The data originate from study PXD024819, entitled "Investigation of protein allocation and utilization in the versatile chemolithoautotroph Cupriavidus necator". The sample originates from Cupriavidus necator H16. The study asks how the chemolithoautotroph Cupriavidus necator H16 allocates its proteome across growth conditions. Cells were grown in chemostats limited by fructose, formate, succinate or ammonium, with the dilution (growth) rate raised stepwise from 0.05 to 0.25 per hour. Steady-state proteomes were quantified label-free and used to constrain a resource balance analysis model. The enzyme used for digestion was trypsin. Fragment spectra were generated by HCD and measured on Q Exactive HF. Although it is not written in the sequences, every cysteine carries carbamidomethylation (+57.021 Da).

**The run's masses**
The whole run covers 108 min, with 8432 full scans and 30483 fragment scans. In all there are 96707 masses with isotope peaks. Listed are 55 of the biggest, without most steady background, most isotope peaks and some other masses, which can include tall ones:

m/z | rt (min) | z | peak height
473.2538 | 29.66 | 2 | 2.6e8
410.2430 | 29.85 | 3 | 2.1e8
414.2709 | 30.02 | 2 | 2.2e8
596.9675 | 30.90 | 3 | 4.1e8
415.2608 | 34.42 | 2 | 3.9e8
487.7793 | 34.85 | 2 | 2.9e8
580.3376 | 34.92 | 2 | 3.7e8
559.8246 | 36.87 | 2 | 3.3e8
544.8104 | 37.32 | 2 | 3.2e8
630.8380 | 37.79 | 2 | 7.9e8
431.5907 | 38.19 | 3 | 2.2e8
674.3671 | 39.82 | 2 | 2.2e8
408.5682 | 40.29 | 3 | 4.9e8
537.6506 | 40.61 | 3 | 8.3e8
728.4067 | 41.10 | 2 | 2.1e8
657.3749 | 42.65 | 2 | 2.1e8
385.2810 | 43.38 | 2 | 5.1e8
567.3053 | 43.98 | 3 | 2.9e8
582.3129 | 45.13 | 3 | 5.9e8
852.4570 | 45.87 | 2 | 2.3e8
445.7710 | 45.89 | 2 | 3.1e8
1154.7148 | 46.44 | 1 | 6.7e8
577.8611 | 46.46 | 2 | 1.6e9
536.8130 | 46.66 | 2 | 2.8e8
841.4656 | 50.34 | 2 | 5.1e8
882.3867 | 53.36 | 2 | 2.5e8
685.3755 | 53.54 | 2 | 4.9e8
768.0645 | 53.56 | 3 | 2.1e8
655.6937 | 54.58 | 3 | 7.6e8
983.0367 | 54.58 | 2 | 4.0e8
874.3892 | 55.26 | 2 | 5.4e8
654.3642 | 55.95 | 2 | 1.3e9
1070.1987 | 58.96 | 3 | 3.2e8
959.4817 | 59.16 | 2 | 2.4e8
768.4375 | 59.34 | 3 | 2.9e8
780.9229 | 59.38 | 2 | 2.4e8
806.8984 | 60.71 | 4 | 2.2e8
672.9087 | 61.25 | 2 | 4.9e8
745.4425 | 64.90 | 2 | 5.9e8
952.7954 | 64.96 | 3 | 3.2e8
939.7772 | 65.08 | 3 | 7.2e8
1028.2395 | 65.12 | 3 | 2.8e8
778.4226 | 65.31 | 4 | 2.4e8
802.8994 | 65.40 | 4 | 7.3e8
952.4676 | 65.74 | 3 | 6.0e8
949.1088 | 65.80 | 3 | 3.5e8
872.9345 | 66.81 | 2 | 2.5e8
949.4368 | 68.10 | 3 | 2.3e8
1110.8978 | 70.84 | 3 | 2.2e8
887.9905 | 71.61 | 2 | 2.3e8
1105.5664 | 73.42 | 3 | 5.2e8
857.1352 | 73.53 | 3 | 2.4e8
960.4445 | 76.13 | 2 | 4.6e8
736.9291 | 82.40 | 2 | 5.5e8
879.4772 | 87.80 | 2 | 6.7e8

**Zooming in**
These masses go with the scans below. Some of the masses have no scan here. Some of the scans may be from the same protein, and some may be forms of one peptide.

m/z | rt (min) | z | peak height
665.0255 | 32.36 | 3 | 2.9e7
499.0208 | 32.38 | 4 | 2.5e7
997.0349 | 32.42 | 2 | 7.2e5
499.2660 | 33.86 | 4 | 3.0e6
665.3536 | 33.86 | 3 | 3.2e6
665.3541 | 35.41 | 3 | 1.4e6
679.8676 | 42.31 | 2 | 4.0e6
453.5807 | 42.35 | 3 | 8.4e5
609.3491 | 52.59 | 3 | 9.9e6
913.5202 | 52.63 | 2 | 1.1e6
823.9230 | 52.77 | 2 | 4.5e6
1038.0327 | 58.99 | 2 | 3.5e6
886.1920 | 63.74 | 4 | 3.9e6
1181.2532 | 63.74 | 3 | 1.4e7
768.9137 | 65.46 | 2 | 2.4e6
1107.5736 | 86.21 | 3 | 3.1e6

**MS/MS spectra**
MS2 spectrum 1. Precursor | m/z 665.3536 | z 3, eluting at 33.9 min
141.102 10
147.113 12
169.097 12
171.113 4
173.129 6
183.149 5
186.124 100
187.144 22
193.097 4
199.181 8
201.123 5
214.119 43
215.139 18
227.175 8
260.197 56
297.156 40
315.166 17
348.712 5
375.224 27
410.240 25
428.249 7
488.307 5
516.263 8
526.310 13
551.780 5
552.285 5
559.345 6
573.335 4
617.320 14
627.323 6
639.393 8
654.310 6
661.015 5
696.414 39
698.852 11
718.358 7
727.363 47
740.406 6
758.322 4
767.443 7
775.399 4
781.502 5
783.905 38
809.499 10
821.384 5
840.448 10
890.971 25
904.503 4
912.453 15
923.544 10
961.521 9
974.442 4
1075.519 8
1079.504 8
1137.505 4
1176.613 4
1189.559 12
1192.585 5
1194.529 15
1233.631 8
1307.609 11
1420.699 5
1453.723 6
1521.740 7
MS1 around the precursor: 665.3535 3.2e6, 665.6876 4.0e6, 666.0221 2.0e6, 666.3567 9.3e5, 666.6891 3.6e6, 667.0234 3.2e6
Match: NVTIIGYGSQGHAHALN[Deamidated]LK (prob. 99%)
Fragment ions: 147.113 [y1] | 171.113 [IG internal] | 173.129 [VT-28 internal] | 186.124 [a2] | 187.144 [TI-28 internal] | 199.181 [II-28 internal] | 201.123 [VT internal] | 214.119 [b2] | 215.139 [TI internal] | 227.175 [II internal] | 260.197 [y2] | 297.156 [b3-18] | 315.166 [b3] | 375.224 [y3] | 410.240 [b4-18] | 428.249 [b4] | 488.307 [y4] | 559.345 [y5] | 617.320 [y12^2+] | 698.852 [y13^2+] | 718.358 [b14^2+] | 727.363 [y14^2+] | 767.443 [y7] | 775.399 [y15-17^2+] | 783.905 [y15^2+] | 840.448 [y16^2+] | 890.971 [y17^2+] | 904.503 [y8] | 961.521 [y9] | 1176.613 [y11] | 1233.631 [y12] | 1453.723 [y14]

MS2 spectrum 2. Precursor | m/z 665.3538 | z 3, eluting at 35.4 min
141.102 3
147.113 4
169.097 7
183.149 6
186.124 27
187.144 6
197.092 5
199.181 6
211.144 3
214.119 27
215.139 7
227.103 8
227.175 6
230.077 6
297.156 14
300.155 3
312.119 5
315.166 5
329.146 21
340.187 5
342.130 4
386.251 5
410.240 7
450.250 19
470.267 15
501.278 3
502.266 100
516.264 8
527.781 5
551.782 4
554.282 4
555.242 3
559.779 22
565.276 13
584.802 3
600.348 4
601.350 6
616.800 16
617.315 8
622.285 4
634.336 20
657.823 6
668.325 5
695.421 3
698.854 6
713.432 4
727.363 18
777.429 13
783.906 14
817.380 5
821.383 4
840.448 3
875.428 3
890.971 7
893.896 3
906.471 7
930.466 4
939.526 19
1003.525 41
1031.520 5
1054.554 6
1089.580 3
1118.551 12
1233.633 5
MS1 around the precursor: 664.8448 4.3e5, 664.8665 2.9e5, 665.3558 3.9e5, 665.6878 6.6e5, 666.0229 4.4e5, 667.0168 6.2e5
The same precursor as scan 1, but 2 min later. A modification may sit on another residue here, which would move the fragments between the two sites. Shared peaks include that scan's y1, y12, y12^2+, y13^2+, y14^2+, y15^2+, y16^2+ and y17^2+.
Match: NVTIIGYGSQ[Deamidated]GHAHALNLK (prob. 80%) or NVTIIGYGSQGHAHALN[Deamidated]LK (prob. 15%)
Too few site-determining ions to place the modification firmly.
Fragment ions (top candidate): 147.113 [y1] | 186.124 [a2] | 197.092 [b2-17] | 214.119 [b2] | 297.156 [b3-18] | 315.166 [b3] | 410.240 [b4-18] | 617.315 [y12^2+] | 695.421 [y6] | 698.854 [y13^2+] | 727.363 [y14^2+] | 783.906 [y15^2+] | 840.448 [y16^2+] | 890.971 [y17^2+] | 1089.580 [y10] | 1233.633 [y12]

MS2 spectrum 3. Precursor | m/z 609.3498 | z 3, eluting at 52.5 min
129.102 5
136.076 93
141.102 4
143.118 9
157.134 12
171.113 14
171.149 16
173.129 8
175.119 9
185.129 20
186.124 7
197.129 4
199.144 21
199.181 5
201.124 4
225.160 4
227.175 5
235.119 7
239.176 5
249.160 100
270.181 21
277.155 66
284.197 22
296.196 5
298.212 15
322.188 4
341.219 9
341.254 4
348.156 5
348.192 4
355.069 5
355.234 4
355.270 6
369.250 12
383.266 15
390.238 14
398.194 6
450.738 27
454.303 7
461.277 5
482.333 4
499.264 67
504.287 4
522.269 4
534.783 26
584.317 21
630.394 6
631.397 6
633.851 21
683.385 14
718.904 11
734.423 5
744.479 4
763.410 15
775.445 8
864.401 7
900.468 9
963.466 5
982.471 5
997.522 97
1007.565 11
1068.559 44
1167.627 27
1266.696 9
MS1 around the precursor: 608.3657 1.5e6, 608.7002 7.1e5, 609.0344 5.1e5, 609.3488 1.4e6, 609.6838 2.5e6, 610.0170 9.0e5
Match: YLLAVVVAPHEQALFR (prob. 99%)
Fragment ions: 136.076 [immonium Y] | 143.118 [AV-28 internal] | 157.134 [LA-28 internal] | 171.113 [AV internal] | 171.149 [VV-28 internal] | 175.119 [y1] | 185.129 [LA internal] | 199.144 [VV internal] | 199.181 [LL-28 internal] | 227.175 [LL internal] | 235.119 [PH internal] | 249.160 [a2] | 270.181 [AVV internal] | 277.155 [b2] | 284.197 [LAV internal] | 298.212 [LLA internal] | 322.188 [y2] | 369.250 [AVVV internal] | 383.266 [LAVV internal] | 390.238 [b3] | 450.738 [y7^2+] | 461.277 [b4] | 499.264 [y8^2+] | 534.783 [y9^2+] | 584.317 [y10^2+] | 633.851 [y11^2+] | 683.385 [y12^2+] | 718.904 [y13^2+] | 763.410 [y6] | 775.445 [y14^2+] | 900.468 [y7] | 997.522 [y8] | 1068.559 [y9] | 1167.627 [y10] | 1266.696 [y11]

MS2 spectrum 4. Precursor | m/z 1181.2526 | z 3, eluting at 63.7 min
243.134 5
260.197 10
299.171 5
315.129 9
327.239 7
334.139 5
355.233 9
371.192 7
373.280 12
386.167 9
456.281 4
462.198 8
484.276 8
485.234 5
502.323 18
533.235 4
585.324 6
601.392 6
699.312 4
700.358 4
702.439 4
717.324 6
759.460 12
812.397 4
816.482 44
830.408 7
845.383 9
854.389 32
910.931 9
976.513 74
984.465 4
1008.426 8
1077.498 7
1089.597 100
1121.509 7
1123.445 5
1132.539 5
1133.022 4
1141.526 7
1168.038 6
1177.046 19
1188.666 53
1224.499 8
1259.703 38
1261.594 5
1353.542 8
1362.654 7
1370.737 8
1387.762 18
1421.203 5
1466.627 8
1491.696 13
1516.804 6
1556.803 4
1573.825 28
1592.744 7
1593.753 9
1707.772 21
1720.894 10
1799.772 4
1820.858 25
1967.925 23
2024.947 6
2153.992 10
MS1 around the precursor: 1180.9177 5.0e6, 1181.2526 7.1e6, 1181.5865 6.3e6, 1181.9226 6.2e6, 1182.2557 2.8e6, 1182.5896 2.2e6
Match: SGVIETNFREETETDLFGEQAVLCGGTVELIK (prob. 99%)
Fragment ions: 243.134 [IE internal] | 260.197 [y2] | 299.171 [QAV internal] | 315.129 [GEQ internal] | 334.139 [FGE internal] | 373.280 [y3] | 386.167 [GEQA internal] | 462.198 [FGEQ internal] | 502.323 [y4] | 601.392 [y5] | 702.439 [y6] | 759.460 [y7] | 816.482 [y8] | 830.408 [b8-18] | 976.513 [y9] | 1089.597 [y10] | 1133.022 [b20-18^2+] | 1188.666 [y11] | 1259.703 [y12] | 1370.737 [y13-17] | 1387.762 [y13] | 1421.203 [y25^2+] | 1516.804 [y14] | 1556.803 [y15-17] | 1573.825 [y15] | 1593.753 [b14] | 1720.894 [y16]

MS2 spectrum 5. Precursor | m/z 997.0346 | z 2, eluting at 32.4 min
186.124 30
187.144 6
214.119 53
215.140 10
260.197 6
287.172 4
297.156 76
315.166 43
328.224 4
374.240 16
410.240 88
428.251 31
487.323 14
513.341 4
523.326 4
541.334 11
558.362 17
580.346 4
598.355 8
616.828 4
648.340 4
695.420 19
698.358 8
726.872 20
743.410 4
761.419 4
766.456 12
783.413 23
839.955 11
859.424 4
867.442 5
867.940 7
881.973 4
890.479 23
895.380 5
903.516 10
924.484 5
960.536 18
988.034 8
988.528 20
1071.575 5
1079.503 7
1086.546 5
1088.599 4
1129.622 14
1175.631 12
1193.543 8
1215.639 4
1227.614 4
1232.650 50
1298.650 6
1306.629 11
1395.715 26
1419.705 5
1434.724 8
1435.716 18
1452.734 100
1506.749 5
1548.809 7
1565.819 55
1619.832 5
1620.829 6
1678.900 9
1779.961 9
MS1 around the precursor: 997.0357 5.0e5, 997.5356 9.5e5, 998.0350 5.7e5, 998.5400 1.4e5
Compared with scan 1, this peptide measures about 0.98 Da lighter. The peaks in common include scan 1's b2, b3, b4 and y2. Shifted by that mass: scan 1's y3 to 374.240, y4 to 487.323, y5 to 558.362, y7 to 766.456, y8 to 903.516.
Match: NVTIIGYGSQGHAHALNLK (prob. 99%)
Fragment ions: 186.124 [a2] | 187.144 [TI-28 internal] | 214.119 [b2] | 215.140 [TI internal] | 260.197 [y2] | 287.172 [a3] | 297.156 [b3-18] | 315.166 [b3] | 328.224 [TII internal] | 374.240 [y3] | 410.240 [b4-18] | 428.251 [b4] | 487.323 [y4] | 513.341 [a5] | 523.326 [b5-18] | 541.334 [b5] | 558.362 [y5] | 580.346 [b6-18] | 598.355 [b6] | 616.828 [y12^2+] | 695.420 [y6] | 698.358 [y13^2+] | 726.872 [y14^2+] | 743.410 [b7-18] | 761.419 [b7] | 766.456 [y7] | 783.413 [y15^2+] | 839.955 [y16^2+] | 867.442 [b17^2+] | 867.940 [b17^2+ iso1] | 881.973 [y17-17^2+] | 890.479 [y17^2+] | 903.516 [y8] | 960.536 [y9] | 988.034 [precursor-18^2+] | 988.528 [precursor-17^2+] | 1071.575 [y10-17] | 1088.599 [y10] | 1175.631 [y11] | 1227.614 [b12] | 1232.650 [y12] | 1298.650 [b13] | 1395.715 [y13] | 1434.724 [y14-18] | 1435.716 [b14] | 1452.734 [y14] | 1506.749 [b15] | 1565.819 [y15] | 1619.832 [b16] | 1620.829 [b16 iso1] | 1678.900 [y16] | 1779.961 [y17]

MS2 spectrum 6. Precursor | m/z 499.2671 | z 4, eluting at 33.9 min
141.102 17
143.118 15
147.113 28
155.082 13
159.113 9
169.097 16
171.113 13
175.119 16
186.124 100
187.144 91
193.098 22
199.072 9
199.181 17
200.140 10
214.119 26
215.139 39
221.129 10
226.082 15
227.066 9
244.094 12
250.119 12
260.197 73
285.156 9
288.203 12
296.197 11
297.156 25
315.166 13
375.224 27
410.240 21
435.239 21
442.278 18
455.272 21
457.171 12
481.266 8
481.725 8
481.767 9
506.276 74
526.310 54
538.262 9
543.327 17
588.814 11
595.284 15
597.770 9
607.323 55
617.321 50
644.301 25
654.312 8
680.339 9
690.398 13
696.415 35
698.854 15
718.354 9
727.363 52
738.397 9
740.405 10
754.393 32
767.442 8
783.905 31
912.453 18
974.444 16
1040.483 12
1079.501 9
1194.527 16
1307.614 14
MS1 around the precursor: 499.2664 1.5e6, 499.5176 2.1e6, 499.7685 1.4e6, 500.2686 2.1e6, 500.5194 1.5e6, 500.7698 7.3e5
The same neutral mass as scan 1, at another charge and at about the same time. Recurring here: scan 1's y1, y2, y3, y7, y12^2+, y13^2+, y14^2+ and y15^2+.
Match: NVTIIGYGSQGHAHALN[Deamidated]LK (prob. 99%)
Fragment ions: 147.113 [y1] | 186.124 [a2] | 214.119 [b2] | 260.197 [y2] | 297.156 [b3-18] | 315.166 [b3] | 375.224 [y3] | 410.240 [b4-18] | 481.266 [y9^2+] | 481.767 [y9^2+ iso1] | 588.814 [y11^2+] | 617.321 [y12^2+] | 698.854 [y13^2+] | 718.354 [b14^2+] | 727.363 [y14^2+] | 767.442 [y7] | 783.905 [y15^2+]

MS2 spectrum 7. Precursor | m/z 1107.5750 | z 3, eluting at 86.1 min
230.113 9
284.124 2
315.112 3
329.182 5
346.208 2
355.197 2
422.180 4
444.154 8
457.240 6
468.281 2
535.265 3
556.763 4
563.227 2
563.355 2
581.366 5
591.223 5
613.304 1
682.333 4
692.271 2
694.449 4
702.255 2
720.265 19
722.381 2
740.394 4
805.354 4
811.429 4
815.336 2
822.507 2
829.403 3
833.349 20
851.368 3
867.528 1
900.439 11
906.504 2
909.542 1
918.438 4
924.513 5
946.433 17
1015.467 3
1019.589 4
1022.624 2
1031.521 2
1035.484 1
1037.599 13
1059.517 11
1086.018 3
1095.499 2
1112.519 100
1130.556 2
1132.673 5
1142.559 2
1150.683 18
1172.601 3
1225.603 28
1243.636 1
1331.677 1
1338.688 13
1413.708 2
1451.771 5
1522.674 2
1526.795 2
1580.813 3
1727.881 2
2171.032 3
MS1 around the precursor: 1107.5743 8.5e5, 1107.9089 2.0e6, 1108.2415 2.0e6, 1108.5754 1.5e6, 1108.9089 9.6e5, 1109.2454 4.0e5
Match: TQVQPSVALLLPGCEFELLLPDAFFLSCR (prob. 99%)
Fragment ions: 230.113 [b2] | 284.124 [PDA internal] | 315.112 [PGC internal] | 329.182 [b3] | 355.197 [PSVA internal] | 422.180 [y3] | 444.154 [PGCE internal] | 457.240 [b4] | 468.281 [PSVAL internal] | 535.265 [y4] | 556.763 [y9^2+] | 581.366 [PSVALL internal] | 591.223 [PGCEF internal] | 613.304 [y10^2+] | 682.333 [y5] | 720.265 [PGCEFE internal] | 722.381 [b7-18] | 740.394 [b7] | 811.429 [b8] | 829.403 [y6] | 900.439 [y7] | 906.504 [b9-18] | 924.513 [b9] | 1015.467 [y8] | 1019.589 [b10-18] | 1037.599 [b10] | 1086.018 [y18^2+] | 1095.499 [y9-17] | 1112.519 [y9] | 1132.673 [b11-18] | 1142.559 [y19^2+] | 1150.683 [b11] | 1225.603 [y10] | 1338.688 [y11] | 1451.771 [y12] | 1580.813 [y13] | 1727.881 [y14] | 2171.032 [y18]

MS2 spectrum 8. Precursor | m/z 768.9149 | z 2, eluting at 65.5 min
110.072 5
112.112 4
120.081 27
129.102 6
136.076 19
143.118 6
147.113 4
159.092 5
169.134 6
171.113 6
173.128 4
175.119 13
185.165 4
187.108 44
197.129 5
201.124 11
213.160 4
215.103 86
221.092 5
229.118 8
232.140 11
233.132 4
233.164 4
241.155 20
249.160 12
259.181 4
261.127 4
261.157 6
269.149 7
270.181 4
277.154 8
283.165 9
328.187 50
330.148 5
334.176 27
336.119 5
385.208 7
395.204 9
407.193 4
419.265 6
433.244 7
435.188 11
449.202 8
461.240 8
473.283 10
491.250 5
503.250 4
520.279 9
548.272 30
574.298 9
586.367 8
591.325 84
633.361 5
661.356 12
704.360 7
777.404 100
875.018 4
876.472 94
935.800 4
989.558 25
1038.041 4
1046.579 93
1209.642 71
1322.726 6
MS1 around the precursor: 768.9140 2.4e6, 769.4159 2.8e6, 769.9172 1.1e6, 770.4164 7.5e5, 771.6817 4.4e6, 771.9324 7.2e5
Match: DVIYGIVWPVYGR (prob. 99%)
Fragment ions: 136.076 [immonium Y] | 143.118 [GI-28 internal] | 159.092 [immonium W] | 169.134 [PV-28 internal] | 171.113 [GI internal] | 175.119 [y1] | 185.165 [VI-28 internal] | 187.108 [a2] | 197.129 [PV internal] | 213.160 [VI internal] | 215.103 [b2] | 221.092 [YG internal] | 232.140 [y2] | 249.160 [IY-28 internal] | 270.181 [GIV internal] | 277.154 [IY internal] | 328.187 [b3] | 334.176 [IYG internal] | 395.204 [y3] | 433.244 [VIYG internal] | 491.250 [b4] | 520.279 [a5] | 548.272 [b5] | 574.298 [y5-17] | 591.325 [y5] | 633.361 [a6] | 661.356 [b6] | 777.404 [y6] | 876.472 [y7] | 989.558 [y8] | 1046.579 [y9] | 1209.642 [y10] | 1322.726 [y11]

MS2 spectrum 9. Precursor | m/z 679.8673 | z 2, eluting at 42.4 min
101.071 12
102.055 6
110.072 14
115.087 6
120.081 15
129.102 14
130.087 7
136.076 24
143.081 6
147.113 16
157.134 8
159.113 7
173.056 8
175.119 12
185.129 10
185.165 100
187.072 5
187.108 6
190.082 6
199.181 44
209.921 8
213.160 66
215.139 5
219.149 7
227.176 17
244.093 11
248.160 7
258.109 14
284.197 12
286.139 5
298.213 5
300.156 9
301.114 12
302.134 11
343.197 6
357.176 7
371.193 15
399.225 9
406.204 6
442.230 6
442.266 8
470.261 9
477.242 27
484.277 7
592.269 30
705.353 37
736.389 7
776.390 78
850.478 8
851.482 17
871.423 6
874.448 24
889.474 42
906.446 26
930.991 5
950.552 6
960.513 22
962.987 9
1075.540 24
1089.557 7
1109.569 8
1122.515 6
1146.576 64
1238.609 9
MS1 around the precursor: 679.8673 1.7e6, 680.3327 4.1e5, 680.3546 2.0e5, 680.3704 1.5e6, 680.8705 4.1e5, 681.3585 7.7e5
Match: LVADALALDASGSR (prob. 99%)
Fragment ions: 157.134 [AL-28 internal] | 175.119 [y1] | 185.129 [AL internal] | 185.165 [a2] | 187.072 [AD internal] | 213.160 [b2] | 258.109 [ADA internal] | 284.197 [b3] | 286.139 [VAD internal] | 298.213 [LAL internal] | 300.156 [DAL internal] | 357.176 [VADA internal] | 371.193 [ADAL internal] | 399.225 [b4] | 406.204 [y4] | 442.266 [a5] | 470.261 [b5] | 477.242 [y5] | 592.269 [y6] | 705.353 [y7] | 776.390 [y8] | 889.474 [y9] | 960.513 [y10] | 1075.540 [y11] | 1146.576 [y12]

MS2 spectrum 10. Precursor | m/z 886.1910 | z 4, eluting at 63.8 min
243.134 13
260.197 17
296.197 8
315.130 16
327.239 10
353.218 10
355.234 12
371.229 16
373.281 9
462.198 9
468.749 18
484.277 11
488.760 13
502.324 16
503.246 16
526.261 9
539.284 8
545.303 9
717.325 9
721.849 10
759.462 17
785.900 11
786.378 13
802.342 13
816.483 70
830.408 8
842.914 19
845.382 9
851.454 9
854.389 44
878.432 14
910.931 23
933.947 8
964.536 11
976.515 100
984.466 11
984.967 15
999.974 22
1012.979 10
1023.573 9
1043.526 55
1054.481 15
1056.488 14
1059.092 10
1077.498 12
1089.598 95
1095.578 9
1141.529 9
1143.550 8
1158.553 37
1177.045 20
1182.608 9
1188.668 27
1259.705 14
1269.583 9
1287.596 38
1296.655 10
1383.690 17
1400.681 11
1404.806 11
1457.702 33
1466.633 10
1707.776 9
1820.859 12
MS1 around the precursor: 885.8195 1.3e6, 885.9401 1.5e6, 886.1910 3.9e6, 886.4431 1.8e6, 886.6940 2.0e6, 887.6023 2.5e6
Same neutral mass as scan 4, in a different charge state and at about the same time. Recurring here: that scan's y3, y4, y7, y8, y9, y10, y11 and y12.
Match: SGVIETNFREETETDLFGEQAVLCGGTVELIK (prob. 90%)
Fragment ions: 260.197 [y2] | 315.130 [GEQ internal] | 371.229 [y7-18^2+] | 373.281 [y3] | 462.198 [FGEQ internal] | 488.760 [y9^2+] | 502.324 [y4] | 545.303 [y10^2+] | 759.462 [y7] | 816.483 [y8] | 830.408 [b8-18] | 976.515 [y9] | 984.967 [b17^2+] | 1089.598 [y10] | 1188.668 [y11] | 1259.705 [y12]

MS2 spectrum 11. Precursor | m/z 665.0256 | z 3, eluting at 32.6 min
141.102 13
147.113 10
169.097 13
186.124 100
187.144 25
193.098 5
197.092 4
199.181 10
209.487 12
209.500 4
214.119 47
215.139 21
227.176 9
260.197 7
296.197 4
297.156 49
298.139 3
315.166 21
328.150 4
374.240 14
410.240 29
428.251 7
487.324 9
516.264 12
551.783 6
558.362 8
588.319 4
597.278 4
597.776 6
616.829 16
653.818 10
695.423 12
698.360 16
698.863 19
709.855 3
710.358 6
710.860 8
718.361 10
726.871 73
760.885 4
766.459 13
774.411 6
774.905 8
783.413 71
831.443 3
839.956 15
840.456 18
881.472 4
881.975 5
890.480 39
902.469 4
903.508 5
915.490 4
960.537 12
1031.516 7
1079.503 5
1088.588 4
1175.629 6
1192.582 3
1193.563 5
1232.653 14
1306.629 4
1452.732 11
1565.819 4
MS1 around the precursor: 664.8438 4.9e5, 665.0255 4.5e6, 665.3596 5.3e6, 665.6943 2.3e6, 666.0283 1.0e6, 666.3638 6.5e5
Same neutral mass as scan 5, in a different charge state and at about the same time. Shared peaks include that scan's y12^2+, y13^2+, y14, y14^2+, y15, y15^2+, y16^2+ and y17^2+.
Match: NVTIIGYGSQGHAHALNLK (prob. 99%)
Fragment ions: 147.113 [y1] | 186.124 [a2] | 187.144 [TI-28 internal] | 197.092 [b2-17] | 199.181 [II-28 internal] | 214.119 [b2] | 215.139 [TI internal] | 227.176 [II internal] | 260.197 [y2] | 297.156 [b3-18] | 298.139 [b3-17] | 315.166 [b3] | 374.240 [y3] | 410.240 [b4-18] | 428.251 [b4] | 487.324 [y4] | 558.362 [y5] | 588.319 [y11^2+] | 616.829 [y12^2+] | 695.423 [y6] | 698.360 [y13^2+] | 698.863 [y13^2+ iso1] | 718.361 [b14^2+] | 726.871 [y14^2+] | 766.459 [y7] | 774.411 [y15-18^2+] | 774.905 [y15-17^2+] | 783.413 [y15^2+] | 831.443 [y16-17^2+] | 839.956 [y16^2+] | 840.456 [y16^2+ iso1] | 881.472 [y17-18^2+] | 881.975 [y17-17^2+] | 890.480 [y17^2+] | 903.508 [y8] | 960.537 [y9] | 1088.588 [y10] | 1175.629 [y11] | 1232.653 [y12] | 1452.732 [y14] | 1565.819 [y15]

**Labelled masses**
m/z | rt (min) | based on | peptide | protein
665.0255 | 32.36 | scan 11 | NVTIIGYGSQGHAHALNLK | ilvC
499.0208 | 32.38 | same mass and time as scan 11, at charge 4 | NVTIIGYGSQGHAHALNLK | ilvC
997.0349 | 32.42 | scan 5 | NVTIIGYGSQGHAHALNLK | ilvC
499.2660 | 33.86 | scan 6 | NVTIIGYGSQGHAHALN[Deamidated]LK | ilvC
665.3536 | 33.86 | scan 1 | NVTIIGYGSQGHAHALN[Deamidated]LK | ilvC
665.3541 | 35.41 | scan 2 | NVTIIGYGSQ[Deamidated]GHAHALNLK (site uncertain) | ilvC
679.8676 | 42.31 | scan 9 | LVADALALDASGSR | DUF2863 family protein (Q0K8E9)
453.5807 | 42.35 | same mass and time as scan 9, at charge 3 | LVADALALDASGSR | DUF2863 family protein (Q0K8E9)
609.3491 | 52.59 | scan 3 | YLLAVVVAPHEQALFR | DUF2863 family protein (Q0K8E9)
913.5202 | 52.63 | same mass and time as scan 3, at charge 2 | YLLAVVVAPHEQALFR | DUF2863 family protein (Q0K8E9)
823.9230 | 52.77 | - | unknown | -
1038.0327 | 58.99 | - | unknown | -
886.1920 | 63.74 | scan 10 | SGVIETNFREETETDLFGEQAVLCGGTVELIK | a variant or close relative of ilvC
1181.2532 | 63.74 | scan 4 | SGVIETNFREETETDLFGEQAVLCGGTVELIK | a variant or close relative of ilvC
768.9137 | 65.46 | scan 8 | DVIYGIVWPVYGR | DUF2863 family protein (Q0K8E9)
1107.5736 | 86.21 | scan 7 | TQVQPSVALLLPGCEFELLLPDAFFLSCR | DUF2863 family protein (Q0K8E9)

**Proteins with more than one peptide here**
- Scans 1, 2, 4, 5, 6, 10 and 11: 2 peptides of Ketol-acid reductoisomerase (NADP(+)) (ilvC, Q0KCU2) or of its close relatives.
- Scans 3, 7, 8 and 9: 4 peptides of DUF2863 family protein (H16_A2640, Q0K8E9). These scans cover residues 19-32, 196-211, 232-260 and 315-327 of its 400 residues.